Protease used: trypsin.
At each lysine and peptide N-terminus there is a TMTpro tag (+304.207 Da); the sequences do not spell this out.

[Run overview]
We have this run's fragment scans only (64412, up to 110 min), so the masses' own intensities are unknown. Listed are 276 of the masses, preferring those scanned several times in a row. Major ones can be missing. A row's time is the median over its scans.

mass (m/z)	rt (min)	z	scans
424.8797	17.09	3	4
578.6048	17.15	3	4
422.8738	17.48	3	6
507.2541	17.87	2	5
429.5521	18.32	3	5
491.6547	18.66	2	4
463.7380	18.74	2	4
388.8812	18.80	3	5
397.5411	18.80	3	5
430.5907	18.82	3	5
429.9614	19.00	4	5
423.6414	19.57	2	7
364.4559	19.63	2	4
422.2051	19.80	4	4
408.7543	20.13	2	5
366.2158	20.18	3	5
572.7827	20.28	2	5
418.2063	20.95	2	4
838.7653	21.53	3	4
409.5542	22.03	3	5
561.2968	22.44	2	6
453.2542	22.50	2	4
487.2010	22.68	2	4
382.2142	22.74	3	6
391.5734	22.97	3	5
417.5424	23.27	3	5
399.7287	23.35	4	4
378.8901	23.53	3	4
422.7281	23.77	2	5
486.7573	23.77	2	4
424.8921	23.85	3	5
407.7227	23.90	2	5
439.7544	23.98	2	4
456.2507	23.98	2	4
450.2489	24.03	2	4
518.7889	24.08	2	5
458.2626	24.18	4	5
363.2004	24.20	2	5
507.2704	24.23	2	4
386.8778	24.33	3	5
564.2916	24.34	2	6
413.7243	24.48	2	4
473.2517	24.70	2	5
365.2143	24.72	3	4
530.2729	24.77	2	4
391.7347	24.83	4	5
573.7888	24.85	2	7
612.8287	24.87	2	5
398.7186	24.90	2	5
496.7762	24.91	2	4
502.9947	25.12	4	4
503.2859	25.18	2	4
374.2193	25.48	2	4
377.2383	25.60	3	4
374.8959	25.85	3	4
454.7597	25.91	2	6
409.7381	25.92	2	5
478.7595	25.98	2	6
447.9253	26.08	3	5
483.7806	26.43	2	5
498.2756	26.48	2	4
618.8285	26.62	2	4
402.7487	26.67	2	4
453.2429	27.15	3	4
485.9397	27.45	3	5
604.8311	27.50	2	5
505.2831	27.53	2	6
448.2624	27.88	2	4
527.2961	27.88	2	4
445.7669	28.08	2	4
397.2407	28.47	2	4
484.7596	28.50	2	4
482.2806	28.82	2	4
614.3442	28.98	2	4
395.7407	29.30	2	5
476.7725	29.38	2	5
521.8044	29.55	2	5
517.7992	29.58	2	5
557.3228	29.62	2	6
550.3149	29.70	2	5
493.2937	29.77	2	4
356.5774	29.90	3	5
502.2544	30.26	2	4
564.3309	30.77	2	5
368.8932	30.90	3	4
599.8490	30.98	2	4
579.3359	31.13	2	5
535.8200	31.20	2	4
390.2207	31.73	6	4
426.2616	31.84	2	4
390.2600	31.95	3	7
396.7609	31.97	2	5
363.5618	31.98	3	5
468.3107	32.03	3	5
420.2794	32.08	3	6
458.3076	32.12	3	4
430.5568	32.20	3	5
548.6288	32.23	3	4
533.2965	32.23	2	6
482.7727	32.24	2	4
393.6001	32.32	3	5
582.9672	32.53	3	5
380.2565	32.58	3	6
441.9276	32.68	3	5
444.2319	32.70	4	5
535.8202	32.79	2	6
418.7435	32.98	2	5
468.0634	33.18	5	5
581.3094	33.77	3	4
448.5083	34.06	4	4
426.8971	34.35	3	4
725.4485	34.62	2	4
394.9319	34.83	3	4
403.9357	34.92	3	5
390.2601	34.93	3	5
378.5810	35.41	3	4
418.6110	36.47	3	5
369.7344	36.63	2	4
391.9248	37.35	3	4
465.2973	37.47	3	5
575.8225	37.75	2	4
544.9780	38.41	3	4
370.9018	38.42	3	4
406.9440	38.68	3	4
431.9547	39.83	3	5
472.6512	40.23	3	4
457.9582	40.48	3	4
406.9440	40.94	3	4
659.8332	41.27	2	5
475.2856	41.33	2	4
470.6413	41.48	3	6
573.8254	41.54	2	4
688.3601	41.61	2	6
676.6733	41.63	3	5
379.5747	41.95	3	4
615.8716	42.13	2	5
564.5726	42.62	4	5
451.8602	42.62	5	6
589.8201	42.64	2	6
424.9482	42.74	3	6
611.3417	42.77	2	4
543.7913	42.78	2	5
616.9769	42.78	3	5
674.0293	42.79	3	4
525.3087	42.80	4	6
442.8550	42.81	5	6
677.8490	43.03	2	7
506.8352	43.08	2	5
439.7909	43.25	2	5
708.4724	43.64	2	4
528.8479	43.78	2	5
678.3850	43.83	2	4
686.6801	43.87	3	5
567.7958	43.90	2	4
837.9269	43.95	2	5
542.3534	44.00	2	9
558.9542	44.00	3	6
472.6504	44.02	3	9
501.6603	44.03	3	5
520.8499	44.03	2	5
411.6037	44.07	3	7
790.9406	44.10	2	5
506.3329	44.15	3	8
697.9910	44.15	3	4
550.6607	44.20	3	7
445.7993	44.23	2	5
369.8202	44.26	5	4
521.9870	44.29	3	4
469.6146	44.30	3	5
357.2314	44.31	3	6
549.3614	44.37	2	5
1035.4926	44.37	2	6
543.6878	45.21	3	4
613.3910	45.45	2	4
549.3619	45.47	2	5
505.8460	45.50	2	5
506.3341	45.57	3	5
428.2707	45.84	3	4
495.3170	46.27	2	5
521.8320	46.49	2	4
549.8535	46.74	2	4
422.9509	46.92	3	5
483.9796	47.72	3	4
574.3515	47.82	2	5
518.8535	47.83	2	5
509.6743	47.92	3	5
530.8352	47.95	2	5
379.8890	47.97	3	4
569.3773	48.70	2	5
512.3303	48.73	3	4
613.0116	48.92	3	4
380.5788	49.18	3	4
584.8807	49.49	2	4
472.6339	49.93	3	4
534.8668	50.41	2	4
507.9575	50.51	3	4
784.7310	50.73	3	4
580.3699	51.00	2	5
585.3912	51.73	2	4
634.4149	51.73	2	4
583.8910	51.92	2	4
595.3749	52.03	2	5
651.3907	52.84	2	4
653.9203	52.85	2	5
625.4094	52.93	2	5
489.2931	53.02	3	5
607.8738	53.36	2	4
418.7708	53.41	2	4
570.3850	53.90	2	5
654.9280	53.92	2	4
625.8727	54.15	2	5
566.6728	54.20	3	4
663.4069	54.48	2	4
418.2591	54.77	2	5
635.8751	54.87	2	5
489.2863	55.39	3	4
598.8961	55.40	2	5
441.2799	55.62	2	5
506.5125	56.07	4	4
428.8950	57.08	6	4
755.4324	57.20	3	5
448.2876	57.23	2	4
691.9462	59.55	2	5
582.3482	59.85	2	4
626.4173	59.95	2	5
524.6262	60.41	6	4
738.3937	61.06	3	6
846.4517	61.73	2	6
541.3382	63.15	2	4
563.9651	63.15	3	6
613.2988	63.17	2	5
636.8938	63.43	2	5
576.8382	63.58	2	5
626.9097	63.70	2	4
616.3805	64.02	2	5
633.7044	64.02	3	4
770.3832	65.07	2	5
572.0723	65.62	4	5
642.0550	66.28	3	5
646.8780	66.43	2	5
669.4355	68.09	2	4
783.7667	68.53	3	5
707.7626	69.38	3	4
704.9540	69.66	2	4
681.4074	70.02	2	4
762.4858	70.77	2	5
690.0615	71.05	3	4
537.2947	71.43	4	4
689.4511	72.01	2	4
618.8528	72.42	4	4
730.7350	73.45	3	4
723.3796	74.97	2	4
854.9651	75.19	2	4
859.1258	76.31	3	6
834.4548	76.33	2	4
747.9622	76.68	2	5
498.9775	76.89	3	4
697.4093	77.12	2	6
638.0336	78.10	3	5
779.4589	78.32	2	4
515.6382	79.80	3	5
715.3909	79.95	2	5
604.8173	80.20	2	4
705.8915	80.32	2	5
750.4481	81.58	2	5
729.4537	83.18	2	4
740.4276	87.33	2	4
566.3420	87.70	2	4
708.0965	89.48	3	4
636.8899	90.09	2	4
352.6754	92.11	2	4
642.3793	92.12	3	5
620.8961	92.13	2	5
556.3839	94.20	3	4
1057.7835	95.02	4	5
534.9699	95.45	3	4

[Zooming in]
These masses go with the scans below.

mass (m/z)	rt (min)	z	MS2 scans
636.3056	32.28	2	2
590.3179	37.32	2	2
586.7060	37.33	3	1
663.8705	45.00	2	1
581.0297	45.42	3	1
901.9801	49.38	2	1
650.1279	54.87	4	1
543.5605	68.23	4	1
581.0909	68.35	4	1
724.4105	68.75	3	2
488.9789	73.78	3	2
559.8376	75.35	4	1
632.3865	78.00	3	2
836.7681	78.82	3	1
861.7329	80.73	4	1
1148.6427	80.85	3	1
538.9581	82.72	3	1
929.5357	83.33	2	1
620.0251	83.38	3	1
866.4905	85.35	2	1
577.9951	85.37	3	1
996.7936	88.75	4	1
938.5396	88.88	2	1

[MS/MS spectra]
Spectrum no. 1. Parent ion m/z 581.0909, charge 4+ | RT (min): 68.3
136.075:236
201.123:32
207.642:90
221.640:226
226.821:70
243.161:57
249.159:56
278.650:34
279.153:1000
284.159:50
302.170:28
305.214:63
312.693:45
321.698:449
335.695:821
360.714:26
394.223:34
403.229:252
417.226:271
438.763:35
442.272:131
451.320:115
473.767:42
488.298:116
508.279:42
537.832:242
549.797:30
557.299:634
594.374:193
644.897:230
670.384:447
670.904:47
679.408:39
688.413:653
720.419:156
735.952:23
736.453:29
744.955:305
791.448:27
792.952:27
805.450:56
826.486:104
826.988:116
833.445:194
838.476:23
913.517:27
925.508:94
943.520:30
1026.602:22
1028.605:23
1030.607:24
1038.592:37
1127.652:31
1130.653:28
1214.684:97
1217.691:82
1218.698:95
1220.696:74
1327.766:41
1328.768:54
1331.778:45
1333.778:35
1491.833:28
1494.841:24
Candidate: HDLYLSTLVVRPGDK
Probability correct: 0.99
Ion assignments:
136.075:236 = Imm-Y
201.123:32 = int. LS
207.642:90 = none
221.640:226 = b1^2
226.821:70 = none
243.161:57 = none
249.159:56 = none
278.650:34 = none
279.153:1000 = b2^2
284.159:50 = int. LST-H2O
302.170:28 = int. LST
305.214:63 = whole tag
312.693:45 = none
321.698:449 = none
335.695:821 = b3^2
360.714:26 = y4^2
394.223:34 = none
403.229:252 = none
417.226:271 = b4^2
438.763:35 = y5^2
442.272:131 = b1
451.320:115 = y1
473.767:42 = b5^2
488.298:116 = y6^2
508.279:42 = b6-H2O^2
537.832:242 = y7^2
549.797:30 = none
557.299:634 = b2
594.374:193 = y8^2
644.897:230 = y9^2
670.384:447 = b3
670.904:47 = none
679.408:39 = y10-H2O^2
688.413:653 = y10^2
720.419:156 = y4
735.952:23 = y11-H2O^2
736.453:29 = y11-H2O^2 M+1
744.955:305 = y11^2
791.448:27 = none
792.952:27 = b11-NH3^2
805.450:56 = a4
826.486:104 = y12^2
826.988:116 = y12^2 M+1
833.445:194 = b4
838.476:23 = none
913.517:27 = none
925.508:94 = none
943.520:30 = none
1026.602:22 = none
1028.605:23 = none
1030.607:24 = none
1038.592:37 = none
1127.652:31 = none
1130.653:28 = none
1214.684:97 = none
1217.691:82 = none
1218.698:95 = none
1220.696:74 = none
1327.766:41 = none
1328.768:54 = none
1331.778:45 = none
1333.778:35 = none
1491.833:28 = none
1494.841:24 = none

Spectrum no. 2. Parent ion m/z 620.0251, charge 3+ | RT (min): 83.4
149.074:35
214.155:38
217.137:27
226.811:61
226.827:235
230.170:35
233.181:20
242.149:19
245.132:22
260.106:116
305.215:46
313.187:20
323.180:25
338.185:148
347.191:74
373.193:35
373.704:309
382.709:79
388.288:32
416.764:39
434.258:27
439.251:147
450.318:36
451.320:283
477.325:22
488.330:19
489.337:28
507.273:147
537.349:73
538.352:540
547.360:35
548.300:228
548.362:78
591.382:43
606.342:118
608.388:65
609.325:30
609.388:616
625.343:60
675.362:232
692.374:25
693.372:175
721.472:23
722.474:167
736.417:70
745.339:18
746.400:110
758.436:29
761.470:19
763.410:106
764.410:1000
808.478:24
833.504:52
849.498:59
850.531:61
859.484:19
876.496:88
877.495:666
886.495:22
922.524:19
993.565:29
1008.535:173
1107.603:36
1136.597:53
Candidate: SDVSALMQLASK
Probability correct: 0.99
Ion assignments:
149.074:35 = none
214.155:38 = int. QL-CO
217.137:27 = int. LM-CO
226.811:61 = none
226.827:235 = none
230.170:35 = none
233.181:20 = none
242.149:19 = int. QL
245.132:22 = int. LM
260.106:116 = int. MQ
305.215:46 = whole tag
313.187:20 = int. QLA
323.180:25 = none
338.185:148 = none
347.191:74 = none
373.193:35 = int. LMQ
373.704:309 = none
382.709:79 = none
388.288:32 = none
416.764:39 = y5-H2O^2
434.258:27 = none
439.251:147 = none
450.318:36 = none
451.320:283 = y1
477.325:22 = none
488.330:19 = none
489.337:28 = none
507.273:147 = b2
537.349:73 = none
538.352:540 = y2
547.360:35 = none
548.300:228 = none
548.362:78 = none
591.382:43 = y3-H2O
606.342:118 = b3
608.388:65 = none
609.325:30 = none
609.388:616 = y3
625.343:60 = none
675.362:232 = b4-H2O
692.374:25 = none
693.372:175 = b4
721.472:23 = none
722.474:167 = y4
736.417:70 = a5
745.339:18 = none
746.400:110 = b5-H2O
758.436:29 = none
761.470:19 = none
763.410:106 = none
764.410:1000 = b5
808.478:24 = none
833.504:52 = y5-NH3
849.498:59 = a6
850.531:61 = y5
859.484:19 = b6-H2O
876.496:88 = none
877.495:666 = b6
886.495:22 = none
922.524:19 = none
993.565:29 = none
1008.535:173 = b7
1107.603:36 = none
1136.597:53 = b8
Probable co-eluting peptide: ENPLQIVGTINANHALLAQR [z=4] - b2 (548.300), b4 (758.436), y7 (808.478), b5 (886.495), y8 (922.524), y9 (993.565), y10 (1107.603)

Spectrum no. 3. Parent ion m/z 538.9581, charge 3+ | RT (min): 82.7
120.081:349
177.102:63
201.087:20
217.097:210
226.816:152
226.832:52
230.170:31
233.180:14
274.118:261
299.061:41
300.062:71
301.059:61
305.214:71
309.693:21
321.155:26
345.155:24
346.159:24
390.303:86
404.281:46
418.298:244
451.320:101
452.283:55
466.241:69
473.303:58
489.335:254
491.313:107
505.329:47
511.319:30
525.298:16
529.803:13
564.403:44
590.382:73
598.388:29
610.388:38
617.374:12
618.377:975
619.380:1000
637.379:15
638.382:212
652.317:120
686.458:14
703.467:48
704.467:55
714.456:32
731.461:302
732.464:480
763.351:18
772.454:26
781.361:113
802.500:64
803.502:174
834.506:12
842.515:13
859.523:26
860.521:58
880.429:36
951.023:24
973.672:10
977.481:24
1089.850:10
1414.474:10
Candidate: VSFPVEWGAYR
Probability correct: 0.99
Ion assignments:
120.081:349 = Imm-F
177.102:63 = none
201.087:20 = none
217.097:210 = none
226.816:152 = none
226.832:52 = none
230.170:31 = none
233.180:14 = none
274.118:261 = none
299.061:41 = none
300.062:71 = none
301.059:61 = none
305.214:71 = whole tag
309.693:21 = none
321.155:26 = y2-NH3
345.155:24 = none
346.159:24 = none
390.303:86 = none
404.281:46 = b1
418.298:244 = none
451.320:101 = none
452.283:55 = none
466.241:69 = y4
473.303:58 = b2-H2O
489.335:254 = none
491.313:107 = b2
505.329:47 = none
511.319:30 = none
525.298:16 = none
529.803:13 = none
564.403:44 = none
590.382:73 = none
598.388:29 = none
610.388:38 = a3
617.374:12 = none
618.377:975 = none
619.380:1000 = none
637.379:15 = none
638.382:212 = b3
652.317:120 = y5
686.458:14 = none
703.467:48 = none
704.467:55 = none
714.456:32 = none
731.461:302 = none
732.464:480 = none
763.351:18 = y6-H2O
772.454:26 = none
781.361:113 = y6
802.500:64 = none
803.502:174 = none
834.506:12 = b5
842.515:13 = none
859.523:26 = none
860.521:58 = none
880.429:36 = y7
951.023:24 = none
973.672:10 = none
977.481:24 = y8
1089.850:10 = none
1414.474:10 = none

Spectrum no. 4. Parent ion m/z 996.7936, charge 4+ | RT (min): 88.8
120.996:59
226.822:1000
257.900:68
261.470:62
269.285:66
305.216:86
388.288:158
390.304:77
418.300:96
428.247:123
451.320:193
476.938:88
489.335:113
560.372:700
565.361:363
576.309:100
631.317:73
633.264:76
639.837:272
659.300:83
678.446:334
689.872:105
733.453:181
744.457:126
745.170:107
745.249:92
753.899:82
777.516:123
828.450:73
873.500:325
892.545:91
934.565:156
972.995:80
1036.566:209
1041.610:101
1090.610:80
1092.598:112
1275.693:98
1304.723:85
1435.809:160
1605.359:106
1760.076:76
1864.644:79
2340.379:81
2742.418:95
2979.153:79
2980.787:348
Candidate: LAAPSEYNQVEYFSNVKPDLFADVINK
Probability correct: 0.99
Ion assignments:
120.996:59 = none
226.822:1000 = none
257.900:68 = none
261.470:62 = none
269.285:66 = none
305.216:86 = whole tag
388.288:158 = none
390.304:77 = a1
418.300:96 = b1
428.247:123 = none
451.320:193 = y1
476.938:88 = none
489.335:113 = b2
560.372:700 = b3
565.361:363 = y2
576.309:100 = none
631.317:73 = none
633.264:76 = none
639.837:272 = none
659.300:83 = int. PDLFAD
678.446:334 = y3
689.872:105 = none
733.453:181 = int. SNVK
744.457:126 = b5
745.170:107 = none
745.249:92 = none
753.899:82 = none
777.516:123 = y4
828.450:73 = none
873.500:325 = b6
892.545:91 = y5
934.565:156 = y11^2
972.995:80 = none
1036.566:209 = b7
1041.610:101 = none
1090.610:80 = none
1092.598:112 = none
1275.693:98 = none
1304.723:85 = none
1435.809:160 = y10
1605.359:106 = none
1760.076:76 = none
1864.644:79 = none
2340.379:81 = none
2742.418:95 = none
2979.153:79 = none
2980.787:348 = none

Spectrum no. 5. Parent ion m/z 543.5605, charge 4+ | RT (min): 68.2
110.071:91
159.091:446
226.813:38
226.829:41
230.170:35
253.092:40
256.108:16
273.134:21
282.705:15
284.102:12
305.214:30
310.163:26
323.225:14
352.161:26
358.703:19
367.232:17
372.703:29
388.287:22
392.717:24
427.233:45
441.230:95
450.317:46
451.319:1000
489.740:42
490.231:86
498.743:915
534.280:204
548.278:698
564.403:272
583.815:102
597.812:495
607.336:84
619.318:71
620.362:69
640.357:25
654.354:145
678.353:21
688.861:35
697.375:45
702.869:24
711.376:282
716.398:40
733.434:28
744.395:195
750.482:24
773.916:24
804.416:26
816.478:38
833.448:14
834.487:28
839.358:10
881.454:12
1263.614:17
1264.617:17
Candidate: TSNHHDVVLNWLK
Probability correct: 0.99
Ion assignments:
110.071:91 = Imm-H
159.091:446 = Imm-W
226.813:38 = none
226.829:41 = none
230.170:35 = none
253.092:40 = int. HD
256.108:16 = none
273.134:21 = none
282.705:15 = y2^2
284.102:12 = none
305.214:30 = whole tag
310.163:26 = none
323.225:14 = none
352.161:26 = int. HDV
358.703:19 = none
367.232:17 = y3-NH3^2
372.703:29 = b4^2
388.287:22 = none
392.717:24 = none
427.233:45 = none
441.230:95 = b5^2
450.317:46 = none
451.319:1000 = y1
489.740:42 = b6-H2O^2
490.231:86 = b6-NH3^2
498.743:915 = b6^2
534.280:204 = none
548.278:698 = b7^2
564.403:272 = y2
583.815:102 = none
597.812:495 = b8^2
607.336:84 = b3
619.318:71 = none
620.362:69 = none
640.357:25 = none
654.354:145 = b9^2
678.353:21 = none
688.861:35 = none
697.375:45 = none
702.869:24 = none
711.376:282 = b10^2
716.398:40 = a4
733.434:28 = none
744.395:195 = b4
750.482:24 = y3
773.916:24 = none
804.416:26 = b11^2
816.478:38 = none
833.448:14 = none
834.487:28 = none
839.358:10 = none
881.454:12 = b5
1263.614:17 = none
1264.617:17 = none

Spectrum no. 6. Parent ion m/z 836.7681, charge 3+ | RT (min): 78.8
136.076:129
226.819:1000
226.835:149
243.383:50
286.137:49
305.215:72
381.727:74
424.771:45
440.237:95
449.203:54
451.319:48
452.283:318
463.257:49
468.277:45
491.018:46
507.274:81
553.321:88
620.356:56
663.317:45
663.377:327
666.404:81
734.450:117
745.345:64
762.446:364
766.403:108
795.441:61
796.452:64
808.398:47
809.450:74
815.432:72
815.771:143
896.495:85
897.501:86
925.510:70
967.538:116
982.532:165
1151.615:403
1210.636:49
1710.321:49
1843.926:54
Candidate: FPNVYGIDM(+15.99)PSATELIAHGR
Probability correct: 0.99
Ion assignments:
136.076:129 = Imm-Y
226.819:1000 = none
226.835:149 = none
243.383:50 = none
286.137:49 = int. GID
305.215:72 = whole tag
381.727:74 = none
424.771:45 = none
440.237:95 = y4
449.203:54 = int. YGID
451.319:48 = none
452.283:318 = b1
463.257:49 = none
468.277:45 = none
491.018:46 = none
507.274:81 = none
553.321:88 = y5
620.356:56 = none
663.317:45 = none
663.377:327 = b3
666.404:81 = y6
734.450:117 = a4
745.345:64 = none
762.446:364 = b4
766.403:108 = none
795.441:61 = y7
796.452:64 = none
808.398:47 = none
809.450:74 = none
815.432:72 = prec-CH4SO^3
815.771:143 = prec-CH4SO^3 M+1
896.495:85 = y8
897.501:86 = y8 M+1
925.510:70 = b5
967.538:116 = y9
982.532:165 = b6
1151.615:403 = y11
1210.636:49 = b8
1710.321:49 = none
1843.926:54 = none

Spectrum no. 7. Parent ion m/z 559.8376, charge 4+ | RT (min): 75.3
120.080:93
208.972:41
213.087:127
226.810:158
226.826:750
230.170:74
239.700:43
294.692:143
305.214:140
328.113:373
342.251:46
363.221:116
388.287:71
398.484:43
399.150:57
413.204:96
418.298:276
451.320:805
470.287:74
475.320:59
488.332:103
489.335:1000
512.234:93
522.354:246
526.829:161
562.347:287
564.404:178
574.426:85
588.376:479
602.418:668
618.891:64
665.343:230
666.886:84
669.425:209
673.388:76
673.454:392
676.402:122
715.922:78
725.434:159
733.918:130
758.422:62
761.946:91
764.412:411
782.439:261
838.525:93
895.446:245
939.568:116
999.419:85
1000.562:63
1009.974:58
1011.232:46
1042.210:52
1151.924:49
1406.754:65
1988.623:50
Candidate: IAIAPDDIAITLHHK
Probability correct: 0.99
Ion assignments:
120.080:93 = none
208.972:41 = none
213.087:127 = int. PD
226.810:158 = none
226.826:750 = none
230.170:74 = none
239.700:43 = none
294.692:143 = y2^2
305.214:140 = whole tag
328.113:373 = int. PDD
342.251:46 = none
363.221:116 = y3^2
388.287:71 = none
398.484:43 = none
399.150:57 = int. APDD
413.204:96 = none
418.298:276 = b1
451.320:805 = y1
470.287:74 = y5^2
475.320:59 = none
488.332:103 = none
489.335:1000 = b2
512.234:93 = int. PDDIA
522.354:246 = none
526.829:161 = y6^2
562.347:287 = y7^2
564.404:178 = none
574.426:85 = a3
588.376:479 = y2
602.418:668 = b3
618.891:64 = y8^2
665.343:230 = none
666.886:84 = none
669.425:209 = none
673.388:76 = none
673.454:392 = b4
676.402:122 = y9^2
715.922:78 = none
725.434:159 = y3
733.918:130 = y10^2
758.422:62 = none
761.946:91 = none
764.412:411 = none
782.439:261 = y11^2
838.525:93 = y4
895.446:245 = none
939.568:116 = y5
999.419:85 = none
1000.562:63 = b7
1009.974:58 = none
1011.232:46 = none
1042.210:52 = none
1151.924:49 = none
1406.754:65 = none
1988.623:50 = none

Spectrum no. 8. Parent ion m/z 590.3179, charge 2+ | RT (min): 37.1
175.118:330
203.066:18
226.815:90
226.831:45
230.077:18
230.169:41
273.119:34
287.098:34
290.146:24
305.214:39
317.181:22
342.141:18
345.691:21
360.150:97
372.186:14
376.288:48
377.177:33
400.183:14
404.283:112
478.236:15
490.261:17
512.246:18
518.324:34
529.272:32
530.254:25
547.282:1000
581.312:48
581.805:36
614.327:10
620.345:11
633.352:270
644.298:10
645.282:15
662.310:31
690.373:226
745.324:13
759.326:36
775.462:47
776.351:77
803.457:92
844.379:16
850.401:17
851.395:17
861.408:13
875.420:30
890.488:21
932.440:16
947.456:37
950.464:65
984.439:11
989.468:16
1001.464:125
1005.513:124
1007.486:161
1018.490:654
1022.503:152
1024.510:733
Candidate: VNDGISDR
Probability correct: 0.99
Ion assignments:
175.118:330 = y1
203.066:18 = int. SD
226.815:90 = none
226.831:45 = none
230.077:18 = int. ND
230.169:41 = none
273.119:34 = y2-NH3
287.098:34 = int. NDG
290.146:24 = y2
305.214:39 = whole tag
317.181:22 = none
342.141:18 = none
345.691:21 = none
360.150:97 = y3-NH3
372.186:14 = none
376.288:48 = a1
377.177:33 = y3
400.183:14 = int. NDGI
404.283:112 = b1
478.236:15 = none
490.261:17 = y4
512.246:18 = none
518.324:34 = b2
529.272:32 = y5-H2O
530.254:25 = y5-NH3
547.282:1000 = y5
581.312:48 = prec-H2O^2
581.805:36 = prec-NH3^2
614.327:10 = none
620.345:11 = none
633.352:270 = b3
644.298:10 = y6-H2O
645.282:15 = y6-NH3
662.310:31 = y6
690.373:226 = b4
745.324:13 = none
759.326:36 = y7-NH3
775.462:47 = a5
776.351:77 = y7
803.457:92 = b5
844.379:16 = none
850.401:17 = none
851.395:17 = none
861.408:13 = none
875.420:30 = none
890.488:21 = b6
932.440:16 = none
947.456:37 = none
950.464:65 = none
984.439:11 = none
989.468:16 = none
1001.464:125 = none
1005.513:124 = b7
1007.486:161 = none
1018.490:654 = none
1022.503:152 = none
1024.510:733 = none

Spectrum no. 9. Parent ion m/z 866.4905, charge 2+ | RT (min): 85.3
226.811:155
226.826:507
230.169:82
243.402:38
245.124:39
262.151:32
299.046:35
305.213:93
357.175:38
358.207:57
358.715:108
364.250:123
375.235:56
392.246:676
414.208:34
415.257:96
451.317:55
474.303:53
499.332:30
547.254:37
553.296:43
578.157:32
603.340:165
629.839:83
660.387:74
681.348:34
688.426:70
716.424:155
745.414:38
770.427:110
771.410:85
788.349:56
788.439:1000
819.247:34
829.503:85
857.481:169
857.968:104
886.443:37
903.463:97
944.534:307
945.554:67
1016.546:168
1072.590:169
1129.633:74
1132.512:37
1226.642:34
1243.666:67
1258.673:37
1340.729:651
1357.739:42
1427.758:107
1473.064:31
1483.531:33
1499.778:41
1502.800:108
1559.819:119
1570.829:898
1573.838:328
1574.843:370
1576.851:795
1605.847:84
Candidate: SPNILDQWVLSR
Probability correct: 0.99
Ion assignments:
226.811:155 = none
226.826:507 = none
230.169:82 = none
243.402:38 = none
245.124:39 = y2-NH3
262.151:32 = y2
299.046:35 = none
305.213:93 = whole tag
357.175:38 = int. LDQ
358.207:57 = y3-NH3
358.715:108 = none
364.250:123 = a1
375.235:56 = y3
392.246:676 = b1
414.208:34 = none
415.257:96 = none
451.317:55 = none
474.303:53 = y4
499.332:30 = none
547.254:37 = none
553.296:43 = int. PNILD
578.157:32 = none
603.340:165 = b3
629.839:83 = none
660.387:74 = y5
681.348:34 = none
688.426:70 = a4
716.424:155 = b4
745.414:38 = none
770.427:110 = y6-H2O
771.410:85 = y6-NH3
788.349:56 = none
788.439:1000 = y6
819.247:34 = none
829.503:85 = b5
857.481:169 = prec-H2O^2
857.968:104 = prec-NH3^2
886.443:37 = y7-NH3
903.463:97 = y7
944.534:307 = b6
945.554:67 = none
1016.546:168 = y8
1072.590:169 = b7
1129.633:74 = y9
1132.512:37 = none
1226.642:34 = y10-NH3
1243.666:67 = y10
1258.673:37 = b8
1340.729:651 = y11
1357.739:42 = b9
1427.758:107 = none
1473.064:31 = none
1483.531:33 = none
1499.778:41 = none
1502.800:108 = none
1559.819:119 = none
1570.829:898 = none
1573.838:328 = none
1574.843:370 = none
1576.851:795 = none
1605.847:84 = none

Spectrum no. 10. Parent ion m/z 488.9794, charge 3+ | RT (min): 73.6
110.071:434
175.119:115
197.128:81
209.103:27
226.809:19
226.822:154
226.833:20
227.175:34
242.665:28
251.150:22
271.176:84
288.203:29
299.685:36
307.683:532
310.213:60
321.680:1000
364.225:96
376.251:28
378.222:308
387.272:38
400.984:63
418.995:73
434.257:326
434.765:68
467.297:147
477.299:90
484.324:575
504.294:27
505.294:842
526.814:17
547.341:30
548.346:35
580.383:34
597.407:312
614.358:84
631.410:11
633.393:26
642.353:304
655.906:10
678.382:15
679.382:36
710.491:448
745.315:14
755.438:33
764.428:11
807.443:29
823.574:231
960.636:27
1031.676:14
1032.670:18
Candidate: EAHLLLPVIR
Probability correct: 0.99
Ion assignments:
110.071:434 = Imm-H
175.119:115 = y1
197.128:81 = int. PV
209.103:27 = int. AH
226.809:19 = none
226.822:154 = none
226.833:20 = none
227.175:34 = int. LL
242.665:28 = y4^2
251.150:22 = int. HL
271.176:84 = y2-NH3
288.203:29 = y2
299.685:36 = none
307.683:532 = none
310.213:60 = int. LPV
321.680:1000 = b3^2
364.225:96 = none
376.251:28 = none
378.222:308 = b4^2
387.272:38 = y3
400.984:63 = none
418.995:73 = none
434.257:326 = b1
434.765:68 = b5^2
467.297:147 = y4-NH3
477.299:90 = a2
484.324:575 = y4
504.294:27 = none
505.294:842 = b2
526.814:17 = none
547.341:30 = none
548.346:35 = none
580.383:34 = y5-NH3
597.407:312 = y5
614.358:84 = a3
631.410:11 = none
633.393:26 = none
642.353:304 = b3
655.906:10 = none
678.382:15 = none
679.382:36 = none
710.491:448 = y6
745.315:14 = none
755.438:33 = b4
764.428:11 = none
807.443:29 = none
823.574:231 = y7
960.636:27 = y8
1031.676:14 = y9
1032.670:18 = y9 M+1

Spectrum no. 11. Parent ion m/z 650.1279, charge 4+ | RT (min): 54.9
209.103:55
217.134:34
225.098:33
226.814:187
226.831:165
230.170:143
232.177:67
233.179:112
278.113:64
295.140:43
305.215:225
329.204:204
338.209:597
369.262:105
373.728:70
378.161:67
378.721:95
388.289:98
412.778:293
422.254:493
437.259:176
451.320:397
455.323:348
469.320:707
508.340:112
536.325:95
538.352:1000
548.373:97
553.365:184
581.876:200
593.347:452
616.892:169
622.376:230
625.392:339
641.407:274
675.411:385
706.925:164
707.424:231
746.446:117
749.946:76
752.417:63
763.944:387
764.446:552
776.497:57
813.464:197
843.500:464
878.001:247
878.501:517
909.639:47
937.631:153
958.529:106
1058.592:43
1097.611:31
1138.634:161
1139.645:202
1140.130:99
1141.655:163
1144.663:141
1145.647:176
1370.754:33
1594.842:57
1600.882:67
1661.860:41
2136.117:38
Candidate: KSIPAGSYNIDPAHSK
Probability correct: 0.99
Ion assignments:
209.103:55 = int. AH
217.134:34 = none
225.098:33 = int. HS
226.814:187 = none
226.831:165 = none
230.170:143 = none
232.177:67 = none
233.179:112 = none
278.113:64 = int. YN
295.140:43 = none
305.215:225 = whole tag
329.204:204 = y3-H2O^2
338.209:597 = y3^2
369.262:105 = b1^2
373.728:70 = y4^2
378.161:67 = none
378.721:95 = none
388.289:98 = none
412.778:293 = b2^2
422.254:493 = y5^2
437.259:176 = none
451.320:397 = y1
455.323:348 = none
469.320:707 = b3^2
508.340:112 = none
536.325:95 = none
538.352:1000 = y2
548.373:97 = none
553.365:184 = b5^2
581.876:200 = b6^2
593.347:452 = none
616.892:169 = none
622.376:230 = none
625.392:339 = b7^2
641.407:274 = none
675.411:385 = y3
706.925:164 = b8^2
707.424:231 = b8^2 M+1
746.446:117 = y4
749.946:76 = none
752.417:63 = none
763.944:387 = b9^2
764.446:552 = b9^2 M+1
776.497:57 = none
813.464:197 = none
843.500:464 = y5
878.001:247 = b11^2
878.501:517 = b11^2 M+1
909.639:47 = a3
937.631:153 = b3
958.529:106 = y6
1058.592:43 = none
1097.611:31 = none
1138.634:161 = none
1139.645:202 = none
1140.130:99 = none
1141.655:163 = none
1144.663:141 = none
1145.647:176 = none
1370.754:33 = none
1594.842:57 = none
1600.882:67 = none
1661.860:41 = none
2136.117:38 = none

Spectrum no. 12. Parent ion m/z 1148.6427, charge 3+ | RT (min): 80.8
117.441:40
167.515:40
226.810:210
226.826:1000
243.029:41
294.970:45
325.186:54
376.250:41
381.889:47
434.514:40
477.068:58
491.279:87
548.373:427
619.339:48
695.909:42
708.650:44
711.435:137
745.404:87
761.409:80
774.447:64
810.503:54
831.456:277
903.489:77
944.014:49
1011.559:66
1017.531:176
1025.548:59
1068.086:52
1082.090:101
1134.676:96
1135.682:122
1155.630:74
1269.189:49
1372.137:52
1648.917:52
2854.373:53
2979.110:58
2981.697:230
Candidate: ADQAAAANPKDPQYLFPQVVYPK
Probability correct: 0.99
Ion assignments:
117.441:40 = none
167.515:40 = none
226.810:210 = none
226.826:1000 = none
243.029:41 = none
294.970:45 = none
325.186:54 = int. PQV
376.250:41 = b1
381.889:47 = none
434.514:40 = none
477.068:58 = none
491.279:87 = b2
548.373:427 = y2
619.339:48 = b3
695.909:42 = none
708.650:44 = none
711.435:137 = y3
745.404:87 = none
761.409:80 = b5
774.447:64 = none
810.503:54 = y4
831.456:277 = b11^2
903.489:77 = b7
944.014:49 = b13^2
1011.559:66 = none
1017.531:176 = b8
1025.548:59 = b14^2
1068.086:52 = none
1082.090:101 = b15^2
1134.676:96 = y7
1135.682:122 = y7 M+1
1155.630:74 = b16^2
1269.189:49 = none
1372.137:52 = none
1648.917:52 = none
2854.373:53 = none
2979.110:58 = none
2981.697:230 = none

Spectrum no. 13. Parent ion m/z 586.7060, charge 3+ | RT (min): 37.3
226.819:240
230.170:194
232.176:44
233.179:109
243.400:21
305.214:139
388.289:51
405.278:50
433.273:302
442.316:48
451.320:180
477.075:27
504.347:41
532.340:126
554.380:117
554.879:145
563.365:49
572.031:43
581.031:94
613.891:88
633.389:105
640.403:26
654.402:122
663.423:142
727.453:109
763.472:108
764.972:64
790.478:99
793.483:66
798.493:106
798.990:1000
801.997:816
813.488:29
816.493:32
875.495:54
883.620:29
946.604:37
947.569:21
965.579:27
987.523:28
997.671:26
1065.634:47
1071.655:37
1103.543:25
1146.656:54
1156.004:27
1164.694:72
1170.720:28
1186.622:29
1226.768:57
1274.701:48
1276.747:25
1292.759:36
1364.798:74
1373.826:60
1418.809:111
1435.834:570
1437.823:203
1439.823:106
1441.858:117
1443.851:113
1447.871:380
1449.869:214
Candidate: QVTQNKK
Probability correct: 0.99
Ion assignments:
226.819:240 = none
230.170:194 = none
232.176:44 = none
233.179:109 = none
243.400:21 = none
305.214:139 = whole tag
388.289:51 = none
405.278:50 = a1
433.273:302 = b1
442.316:48 = y2^2
451.320:180 = y1
477.075:27 = none
504.347:41 = a2
532.340:126 = b2
554.380:117 = none
554.879:145 = none
563.365:49 = y4^2
572.031:43 = none
581.031:94 = prec-NH3^3
613.891:88 = y5^2
633.389:105 = b3
640.403:26 = none
654.402:122 = b6^2
663.423:142 = y6^2
727.453:109 = none
763.472:108 = none
764.972:64 = none
790.478:99 = none
793.483:66 = none
798.493:106 = none
798.990:1000 = none
801.997:816 = none
813.488:29 = none
816.493:32 = none
875.495:54 = b5
883.620:29 = y2
946.604:37 = none
947.569:21 = none
965.579:27 = none
987.523:28 = none
997.671:26 = y3
1065.634:47 = none
1071.655:37 = none
1103.543:25 = none
1146.656:54 = none
1156.004:27 = none
1164.694:72 = none
1170.720:28 = none
1186.622:29 = none
1226.768:57 = y5
1274.701:48 = none
1276.747:25 = none
1292.759:36 = none
1364.798:74 = none
1373.826:60 = none
1418.809:111 = none
1435.834:570 = none
1437.823:203 = none
1439.823:106 = none
1441.858:117 = none
1443.851:113 = none
1447.871:380 = none
1449.869:214 = none

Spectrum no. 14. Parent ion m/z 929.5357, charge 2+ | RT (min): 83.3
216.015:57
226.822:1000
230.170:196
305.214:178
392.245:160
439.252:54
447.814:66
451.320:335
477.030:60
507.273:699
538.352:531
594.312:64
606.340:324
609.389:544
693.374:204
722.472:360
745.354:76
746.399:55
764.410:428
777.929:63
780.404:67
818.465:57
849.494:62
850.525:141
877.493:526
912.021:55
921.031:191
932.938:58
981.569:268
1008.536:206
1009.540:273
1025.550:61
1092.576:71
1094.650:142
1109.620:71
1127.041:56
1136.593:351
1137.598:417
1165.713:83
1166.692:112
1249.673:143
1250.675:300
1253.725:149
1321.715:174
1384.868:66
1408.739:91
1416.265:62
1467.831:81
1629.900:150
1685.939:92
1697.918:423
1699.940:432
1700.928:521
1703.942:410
Same neutral mass as scan 2, in a different charge state and at about the same time. Recurring here: scan 2's b6, b7, b8, y1, y2, y3, y4 and y5.
Candidate: SDVSALMQLASK
Probability correct: 0.99
Ion assignments:
216.015:57 = none
226.822:1000 = none
230.170:196 = none
305.214:178 = whole tag
392.245:160 = b1
439.252:54 = none
447.814:66 = none
451.320:335 = y1
477.030:60 = none
507.273:699 = b2
538.352:531 = y2
594.312:64 = none
606.340:324 = b3
609.389:544 = y3
693.374:204 = b4
722.472:360 = y4
745.354:76 = none
746.399:55 = b5-H2O
764.410:428 = b5
777.929:63 = none
780.404:67 = none
818.465:57 = none
849.494:62 = a6
850.525:141 = y5
877.493:526 = b6
912.021:55 = none
921.031:191 = none
932.938:58 = none
981.569:268 = y6
1008.536:206 = b7
1009.540:273 = none
1025.550:61 = none
1092.576:71 = none
1094.650:142 = y7
1109.620:71 = none
1127.041:56 = none
1136.593:351 = b8
1137.598:417 = b8 M+1
1165.713:83 = none
1166.692:112 = none
1249.673:143 = b9
1250.675:300 = none
1253.725:149 = none
1321.715:174 = none
1384.868:66 = none
1408.739:91 = none
1416.265:62 = none
1467.831:81 = none
1629.900:150 = none
1685.939:92 = none
1697.918:423 = none
1699.940:432 = none
1700.928:521 = none
1703.942:410 = none

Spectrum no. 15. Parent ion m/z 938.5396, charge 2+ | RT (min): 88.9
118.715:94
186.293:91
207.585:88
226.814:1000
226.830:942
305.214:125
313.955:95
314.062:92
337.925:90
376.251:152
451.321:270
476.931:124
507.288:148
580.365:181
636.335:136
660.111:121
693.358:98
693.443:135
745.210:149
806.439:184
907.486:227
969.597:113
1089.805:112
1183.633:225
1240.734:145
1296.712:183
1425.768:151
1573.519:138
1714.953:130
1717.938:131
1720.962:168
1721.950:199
Candidate: AMEGLTYLLEK
Probability correct: 0.99
Ion assignments:
118.715:94 = none
186.293:91 = none
207.585:88 = none
226.814:1000 = none
226.830:942 = none
305.214:125 = whole tag
313.955:95 = none
314.062:92 = none
337.925:90 = none
376.251:152 = b1
451.321:270 = y1
476.931:124 = none
507.288:148 = b2
580.365:181 = y2
636.335:136 = b3
660.111:121 = none
693.358:98 = b4
693.443:135 = y3
745.210:149 = none
806.439:184 = b5
907.486:227 = b6
969.597:113 = y5
1089.805:112 = none
1183.633:225 = b8
1240.734:145 = y8
1296.712:183 = b9
1425.768:151 = b10
1573.519:138 = none
1714.953:130 = none
1717.938:131 = none
1720.962:168 = none
1721.950:199 = none

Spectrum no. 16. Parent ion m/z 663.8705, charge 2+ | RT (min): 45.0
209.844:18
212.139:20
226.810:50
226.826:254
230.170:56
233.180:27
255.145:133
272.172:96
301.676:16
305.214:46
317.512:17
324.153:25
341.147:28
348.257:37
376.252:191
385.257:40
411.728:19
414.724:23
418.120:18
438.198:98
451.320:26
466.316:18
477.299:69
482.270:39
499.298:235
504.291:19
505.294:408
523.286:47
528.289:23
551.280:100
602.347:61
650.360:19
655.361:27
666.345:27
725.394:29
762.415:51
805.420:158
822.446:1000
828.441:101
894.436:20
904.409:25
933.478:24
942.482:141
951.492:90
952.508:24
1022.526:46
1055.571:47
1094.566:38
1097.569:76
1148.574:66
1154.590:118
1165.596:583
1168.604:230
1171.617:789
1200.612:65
Candidate: AEPPENLPR
Probability correct: 0.99
Ion assignments:
209.844:18 = none
212.139:20 = none
226.810:50 = none
226.826:254 = none
230.170:56 = none
233.180:27 = none
255.145:133 = y2-NH3
272.172:96 = y2
301.676:16 = none
305.214:46 = whole tag
317.512:17 = none
324.153:25 = int. EPP
341.147:28 = int. PEN
348.257:37 = a1
376.252:191 = b1
385.257:40 = y3
411.728:19 = y7^2
414.724:23 = none
418.120:18 = none
438.198:98 = int. PPEN
451.320:26 = none
466.316:18 = none
477.299:69 = a2
482.270:39 = y4-NH3
499.298:235 = y4
504.291:19 = none
505.294:408 = b2
523.286:47 = none
528.289:23 = none
551.280:100 = int. PPENL
602.347:61 = b3
650.360:19 = none
655.361:27 = prec-NH3^2
666.345:27 = none
725.394:29 = y6
762.415:51 = none
805.420:158 = y7-NH3
822.446:1000 = y7
828.441:101 = b5
894.436:20 = none
904.409:25 = none
933.478:24 = y8-H2O
942.482:141 = b6
951.492:90 = y8
952.508:24 = none
1022.526:46 = none
1055.571:47 = b7
1094.566:38 = none
1097.569:76 = none
1148.574:66 = none
1154.590:118 = none
1165.596:583 = none
1168.604:230 = none
1171.617:789 = none
1200.612:65 = none

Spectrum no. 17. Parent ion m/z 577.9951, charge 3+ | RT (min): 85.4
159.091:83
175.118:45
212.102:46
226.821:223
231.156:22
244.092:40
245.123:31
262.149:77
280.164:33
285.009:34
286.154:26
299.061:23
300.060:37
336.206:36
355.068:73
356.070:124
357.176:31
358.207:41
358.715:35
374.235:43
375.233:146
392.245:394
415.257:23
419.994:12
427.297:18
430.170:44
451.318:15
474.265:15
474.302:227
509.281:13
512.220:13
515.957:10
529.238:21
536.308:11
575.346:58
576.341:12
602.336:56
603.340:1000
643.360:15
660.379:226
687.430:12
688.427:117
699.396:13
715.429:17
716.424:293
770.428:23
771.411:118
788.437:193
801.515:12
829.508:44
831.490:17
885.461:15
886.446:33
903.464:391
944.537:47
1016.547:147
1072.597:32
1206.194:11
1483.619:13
Same neutral mass as scan 9, in a different charge state and at about the same time. Recurring here: that scan's b7, y2, y3, y4, y5, y6, y7 and y8.
Candidate: SPNILDQWVLSR
Probability correct: 0.99
Ion assignments:
159.091:83 = Imm-W
175.118:45 = y1
212.102:46 = int. PN
226.821:223 = none
231.156:22 = none
244.092:40 = int. DQ
245.123:31 = y2-NH3
262.149:77 = y2
280.164:33 = none
285.009:34 = none
286.154:26 = int. WV
299.061:23 = none
300.060:37 = none
336.206:36 = none
355.068:73 = none
356.070:124 = none
357.176:31 = int. LDQ
358.207:41 = y3-NH3
358.715:35 = none
374.235:43 = none
375.233:146 = y3
392.245:394 = b1
415.257:23 = none
419.994:12 = none
427.297:18 = none
430.170:44 = int. DQW
451.318:15 = none
474.265:15 = none
474.302:227 = y4
509.281:13 = none
512.220:13 = none
515.957:10 = none
529.238:21 = int. DQWV
536.308:11 = none
575.346:58 = a3
576.341:12 = none
602.336:56 = none
603.340:1000 = b3
643.360:15 = y5-NH3
660.379:226 = y5
687.430:12 = none
688.427:117 = a4
699.396:13 = b4-NH3
715.429:17 = none
716.424:293 = b4
770.428:23 = y6-H2O
771.411:118 = y6-NH3
788.437:193 = y6
801.515:12 = a5
829.508:44 = b5
831.490:17 = none
885.461:15 = y7-H2O
886.446:33 = y7-NH3
903.464:391 = y7
944.537:47 = b6
1016.547:147 = y8
1072.597:32 = b7
1206.194:11 = none
1483.619:13 = none

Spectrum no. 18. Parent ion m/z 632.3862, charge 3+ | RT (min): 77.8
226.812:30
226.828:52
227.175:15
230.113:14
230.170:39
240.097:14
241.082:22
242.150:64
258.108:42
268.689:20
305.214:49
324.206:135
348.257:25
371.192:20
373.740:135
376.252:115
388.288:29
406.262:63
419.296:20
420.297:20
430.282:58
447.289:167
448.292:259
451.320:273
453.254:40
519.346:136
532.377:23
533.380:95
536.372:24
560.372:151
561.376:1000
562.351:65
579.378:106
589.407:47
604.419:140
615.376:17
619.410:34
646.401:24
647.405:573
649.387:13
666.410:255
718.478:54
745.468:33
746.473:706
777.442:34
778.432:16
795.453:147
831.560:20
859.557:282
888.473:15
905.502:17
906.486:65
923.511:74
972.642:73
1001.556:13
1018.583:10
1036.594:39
Candidate: TLQVILQESQK
Probability correct: 0.99
Ion assignments:
226.812:30 = none
226.828:52 = none
227.175:15 = int. IL
230.113:14 = int. QE-CO
230.170:39 = none
240.097:14 = int. QE-H2O
241.082:22 = none
242.150:64 = int. LQ
258.108:42 = int. QE
268.689:20 = none
305.214:49 = whole tag
324.206:135 = none
348.257:25 = none
371.192:20 = int. LQE
373.740:135 = none
376.252:115 = none
388.288:29 = none
406.262:63 = b1
419.296:20 = none
420.297:20 = none
430.282:58 = none
447.289:167 = none
448.292:259 = none
451.320:273 = y1
453.254:40 = y5-H2O^2
519.346:136 = b2
532.377:23 = none
533.380:95 = none
536.372:24 = none
560.372:151 = none
561.376:1000 = none
562.351:65 = y2-NH3
579.378:106 = y2
589.407:47 = none
604.419:140 = none
615.376:17 = none
619.410:34 = a3
646.401:24 = none
647.405:573 = b3
649.387:13 = y3-NH3
666.410:255 = y3
718.478:54 = a4
745.468:33 = none
746.473:706 = b4
777.442:34 = y4-H2O
778.432:16 = y4-NH3
795.453:147 = y4
831.560:20 = a5
859.557:282 = b5
888.473:15 = none
905.502:17 = y5-H2O
906.486:65 = y5-NH3
923.511:74 = y5
972.642:73 = b6
1001.556:13 = none
1018.583:10 = y6-H2O
1036.594:39 = y6

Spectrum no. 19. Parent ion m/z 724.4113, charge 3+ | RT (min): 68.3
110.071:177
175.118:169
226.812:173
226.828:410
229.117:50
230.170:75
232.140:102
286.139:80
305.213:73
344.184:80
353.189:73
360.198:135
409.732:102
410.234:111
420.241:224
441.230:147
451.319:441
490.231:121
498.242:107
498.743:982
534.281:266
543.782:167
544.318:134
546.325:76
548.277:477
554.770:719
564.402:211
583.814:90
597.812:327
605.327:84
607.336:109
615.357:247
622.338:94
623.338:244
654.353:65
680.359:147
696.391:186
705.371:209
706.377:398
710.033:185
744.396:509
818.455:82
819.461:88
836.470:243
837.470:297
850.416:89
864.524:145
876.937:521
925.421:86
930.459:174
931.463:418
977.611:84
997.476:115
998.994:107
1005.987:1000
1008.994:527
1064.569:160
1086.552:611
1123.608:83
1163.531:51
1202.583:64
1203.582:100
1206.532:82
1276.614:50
Same neutral mass as scan 5, in a different charge state and at about the same time. Shared peaks include that scan's b4, b5^2, b6^2, b7^2, b8^2, b9^2, y1 and y2.
Candidate: TSNHHDVVLNWLK
Probability correct: 0.99
Ion assignments:
110.071:177 = Imm-H
175.118:169 = none
226.812:173 = none
226.828:410 = none
229.117:50 = none
230.170:75 = none
232.140:102 = none
286.139:80 = none
305.213:73 = whole tag
344.184:80 = none
353.189:73 = none
360.198:135 = none
409.732:102 = none
410.234:111 = none
420.241:224 = none
441.230:147 = b5^2
451.319:441 = y1
490.231:121 = b6-NH3^2
498.242:107 = none
498.743:982 = b6^2
534.281:266 = none
543.782:167 = none
544.318:134 = none
546.325:76 = none
548.277:477 = b7^2
554.770:719 = none
564.402:211 = y2
583.814:90 = none
597.812:327 = b8^2
605.327:84 = none
607.336:109 = b3
615.357:247 = none
622.338:94 = none
623.338:244 = none
654.353:65 = b9^2
680.359:147 = none
696.391:186 = none
705.371:209 = none
706.377:398 = none
710.033:185 = none
744.396:509 = b4
818.455:82 = none
819.461:88 = none
836.470:243 = none
837.470:297 = none
850.416:89 = none
864.524:145 = y4
876.937:521 = none
925.421:86 = none
930.459:174 = none
931.463:418 = none
977.611:84 = y5
997.476:115 = none
998.994:107 = none
1005.987:1000 = none
1008.994:527 = none
1064.569:160 = none
1086.552:611 = none
1123.608:83 = none
1163.531:51 = none
1202.583:64 = none
1203.582:100 = none
1206.532:82 = none
1276.614:50 = none

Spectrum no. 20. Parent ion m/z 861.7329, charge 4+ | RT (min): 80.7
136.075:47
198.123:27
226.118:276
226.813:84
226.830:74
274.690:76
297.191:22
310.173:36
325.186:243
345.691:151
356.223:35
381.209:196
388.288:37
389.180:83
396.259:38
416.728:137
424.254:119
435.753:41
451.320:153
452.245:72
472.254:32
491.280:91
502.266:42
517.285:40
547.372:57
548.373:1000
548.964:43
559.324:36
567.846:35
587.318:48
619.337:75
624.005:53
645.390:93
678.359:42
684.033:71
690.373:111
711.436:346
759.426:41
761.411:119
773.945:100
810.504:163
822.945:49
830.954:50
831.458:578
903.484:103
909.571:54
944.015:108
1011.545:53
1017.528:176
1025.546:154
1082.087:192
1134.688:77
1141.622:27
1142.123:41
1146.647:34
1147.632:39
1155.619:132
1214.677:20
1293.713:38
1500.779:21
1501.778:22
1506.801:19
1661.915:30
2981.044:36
Same neutral mass as scan 12, in a different charge state and at about the same time. Shared peaks include that scan's b13^2, b14^2, b15^2, b16^2, y2, y3, y4 and y7.
Candidate: ADQAAAANPKDPQYLFPQVVYPK
Probability correct: 0.99
Ion assignments:
136.075:47 = Imm-Y
198.123:27 = int. PQ-CO
226.118:276 = int. PQ
226.813:84 = none
226.830:74 = none
274.690:76 = y2^2
297.191:22 = none
310.173:36 = none
325.186:243 = int. PQV
345.691:151 = none
356.223:35 = y3^2
381.209:196 = none
388.288:37 = none
389.180:83 = int. PQY
396.259:38 = none
416.728:137 = none
424.254:119 = int. PQVV
435.753:41 = none
451.320:153 = y1
452.245:72 = none
472.254:32 = int. FPQV
491.280:91 = b2
502.266:42 = int. PQYL
517.285:40 = none
547.372:57 = none
548.373:1000 = y2
548.964:43 = none
559.324:36 = none
567.846:35 = y7^2
587.318:48 = int. PQVVY
619.337:75 = b3
624.005:53 = none
645.390:93 = int. PKD
678.359:42 = none
684.033:71 = none
690.373:111 = b4
711.436:346 = y3
759.426:41 = none
761.411:119 = b5
773.945:100 = b10^2
810.504:163 = y4
822.945:49 = b11-NH3^2
830.954:50 = none
831.458:578 = b11^2
903.484:103 = b7
909.571:54 = y5
944.015:108 = b13^2
1011.545:53 = none
1017.528:176 = b8
1025.546:154 = b14^2
1082.087:192 = b15^2
1134.688:77 = y7
1141.622:27 = none
1142.123:41 = none
1146.647:34 = none
1147.632:39 = none
1155.619:132 = b16^2
1214.677:20 = none
1293.713:38 = none
1500.779:21 = none
1501.778:22 = none
1506.801:19 = none
1661.915:30 = b11
2981.044:36 = none

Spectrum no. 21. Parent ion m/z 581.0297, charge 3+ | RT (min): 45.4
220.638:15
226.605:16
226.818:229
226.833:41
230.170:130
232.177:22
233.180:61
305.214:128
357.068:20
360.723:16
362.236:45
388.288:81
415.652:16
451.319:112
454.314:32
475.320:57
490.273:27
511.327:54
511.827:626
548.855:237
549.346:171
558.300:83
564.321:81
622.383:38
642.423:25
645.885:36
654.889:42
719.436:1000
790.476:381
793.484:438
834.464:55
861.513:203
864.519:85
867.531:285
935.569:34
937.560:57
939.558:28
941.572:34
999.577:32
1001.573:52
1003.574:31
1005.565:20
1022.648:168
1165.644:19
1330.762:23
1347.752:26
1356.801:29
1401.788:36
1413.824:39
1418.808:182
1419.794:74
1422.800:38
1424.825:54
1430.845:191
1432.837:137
Candidate: GLKDPGNK
Probability correct: 0.95
Ion assignments:
220.638:15 = none
226.605:16 = none
226.818:229 = none
226.833:41 = none
230.170:130 = none
232.177:22 = none
233.180:61 = none
305.214:128 = whole tag
357.068:20 = none
360.723:16 = none
362.236:45 = b1
388.288:81 = none
415.652:16 = none
451.319:112 = y1
454.314:32 = b3^2
475.320:57 = b2
490.273:27 = none
511.327:54 = none
511.827:626 = b4^2
548.855:237 = none
549.346:171 = none
558.300:83 = none
564.321:81 = none
622.383:38 = y3
642.423:25 = none
645.885:36 = b7^2
654.889:42 = none
719.436:1000 = y4
790.476:381 = none
793.484:438 = none
834.464:55 = y5
861.513:203 = none
864.519:85 = none
867.531:285 = none
935.569:34 = none
937.560:57 = none
939.558:28 = none
941.572:34 = none
999.577:32 = none
1001.573:52 = none
1003.574:31 = none
1005.565:20 = none
1022.648:168 = b4
1165.644:19 = none
1330.762:23 = none
1347.752:26 = none
1356.801:29 = none
1401.788:36 = none
1413.824:39 = none
1418.808:182 = none
1419.794:74 = none
1422.800:38 = none
1424.825:54 = none
1430.845:191 = none
1432.837:137 = none

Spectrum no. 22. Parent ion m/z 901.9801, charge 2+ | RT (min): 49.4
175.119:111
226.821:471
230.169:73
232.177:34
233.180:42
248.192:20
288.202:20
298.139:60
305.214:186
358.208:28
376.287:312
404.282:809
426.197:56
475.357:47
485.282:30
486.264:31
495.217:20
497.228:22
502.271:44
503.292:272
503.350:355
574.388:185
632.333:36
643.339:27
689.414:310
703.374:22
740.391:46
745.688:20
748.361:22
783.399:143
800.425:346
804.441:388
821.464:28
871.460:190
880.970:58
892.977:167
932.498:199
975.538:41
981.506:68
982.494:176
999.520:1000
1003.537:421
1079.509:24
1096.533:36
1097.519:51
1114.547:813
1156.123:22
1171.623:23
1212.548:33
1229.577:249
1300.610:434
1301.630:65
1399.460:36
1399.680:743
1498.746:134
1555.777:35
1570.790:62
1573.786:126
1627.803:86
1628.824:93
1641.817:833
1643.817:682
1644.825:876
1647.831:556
Candidate: VVADDQAPAEQSLR
Probability correct: 0.99
Ion assignments:
175.119:111 = y1
226.821:471 = none
230.169:73 = none
232.177:34 = none
233.180:42 = none
248.192:20 = none
288.202:20 = y2
298.139:60 = int. PAE
305.214:186 = whole tag
358.208:28 = y3-NH3
376.287:312 = a1
404.282:809 = b1
426.197:56 = int. PAEQ
475.357:47 = a2
485.282:30 = y4-H2O
486.264:31 = y4-NH3
495.217:20 = none
497.228:22 = none
502.271:44 = none
503.292:272 = y4
503.350:355 = b2
574.388:185 = b3
632.333:36 = y5
643.339:27 = none
689.414:310 = b4
703.374:22 = y6
740.391:46 = none
745.688:20 = none
748.361:22 = none
783.399:143 = y7-NH3
800.425:346 = y7
804.441:388 = b5
821.464:28 = none
871.460:190 = y8
880.970:58 = none
892.977:167 = prec-H2O^2
932.498:199 = b6
975.538:41 = a7
981.506:68 = y9-H2O
982.494:176 = y9-NH3
999.520:1000 = y9
1003.537:421 = b7
1079.509:24 = none
1096.533:36 = y10-H2O
1097.519:51 = y10-NH3
1114.547:813 = y10
1156.123:22 = none
1171.623:23 = b9
1212.548:33 = y11-NH3
1229.577:249 = y11
1300.610:434 = y12
1301.630:65 = none
1399.460:36 = none
1399.680:743 = y13
1498.746:134 = none
1555.777:35 = none
1570.790:62 = none
1573.786:126 = none
1627.803:86 = none
1628.824:93 = none
1641.817:833 = none
1643.817:682 = none
1644.825:876 = none
1647.831:556 = none

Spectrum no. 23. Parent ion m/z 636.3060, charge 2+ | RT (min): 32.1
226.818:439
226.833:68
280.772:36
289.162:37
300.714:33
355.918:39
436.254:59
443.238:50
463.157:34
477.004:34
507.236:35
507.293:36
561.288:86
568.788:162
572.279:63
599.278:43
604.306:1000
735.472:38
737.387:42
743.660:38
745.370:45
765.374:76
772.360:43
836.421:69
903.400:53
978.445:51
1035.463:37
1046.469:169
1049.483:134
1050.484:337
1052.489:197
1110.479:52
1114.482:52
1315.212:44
Candidate: MAEEAM(+15.99)NR
Probability correct: 0.90
Ion assignments:
226.818:439 = none
226.833:68 = none
280.772:36 = none
289.162:37 = y2
300.714:33 = none
355.918:39 = none
436.254:59 = b1
443.238:50 = y4-CH4SO
463.157:34 = none
477.004:34 = none
507.236:35 = y4
507.293:36 = b2
561.288:86 = none
568.788:162 = none
572.279:63 = y5-CH4SO
599.278:43 = none
604.306:1000 = prec-CH4SO^2
735.472:38 = none
737.387:42 = a4
743.660:38 = none
745.370:45 = none
765.374:76 = b4
772.360:43 = y7-CH4SO
836.421:69 = b5
903.400:53 = none
978.445:51 = none
1035.463:37 = none
1046.469:169 = none
1049.483:134 = none
1050.484:337 = none
1052.489:197 = none
1110.479:52 = none
1114.482:52 = none
1315.212:44 = none

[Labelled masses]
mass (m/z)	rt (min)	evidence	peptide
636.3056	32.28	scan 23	MAEEAM(+15.99)NR
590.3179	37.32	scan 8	VNDGISDR
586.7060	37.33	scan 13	QVTQNKK
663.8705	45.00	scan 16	AEPPENLPR
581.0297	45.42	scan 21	GLKDPGNK
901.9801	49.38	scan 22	VVADDQAPAEQSLR
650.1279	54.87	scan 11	KSIPAGSYNIDPAHSK
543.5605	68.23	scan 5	TSNHHDVVLNWLK
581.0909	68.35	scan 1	HDLYLSTLVVRPGDK
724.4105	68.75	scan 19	TSNHHDVVLNWLK
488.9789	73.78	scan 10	EAHLLLPVIR
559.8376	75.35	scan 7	IAIAPDDIAITLHHK
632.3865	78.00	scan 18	TLQVILQESQK
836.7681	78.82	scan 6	FPNVYGIDM(+15.99)PSATELIAHGR
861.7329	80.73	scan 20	ADQAAAANPKDPQYLFPQVVYPK
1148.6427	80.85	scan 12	ADQAAAANPKDPQYLFPQVVYPK
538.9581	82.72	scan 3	VSFPVEWGAYR
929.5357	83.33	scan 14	SDVSALMQLASK
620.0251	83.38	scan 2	SDVSALMQLASK
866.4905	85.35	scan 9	SPNILDQWVLSR
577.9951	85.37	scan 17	SPNILDQWVLSR
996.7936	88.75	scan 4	LAAPSEYNQVEYFSNVKPDLFADVINK
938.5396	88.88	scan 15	AMEGLTYLLEK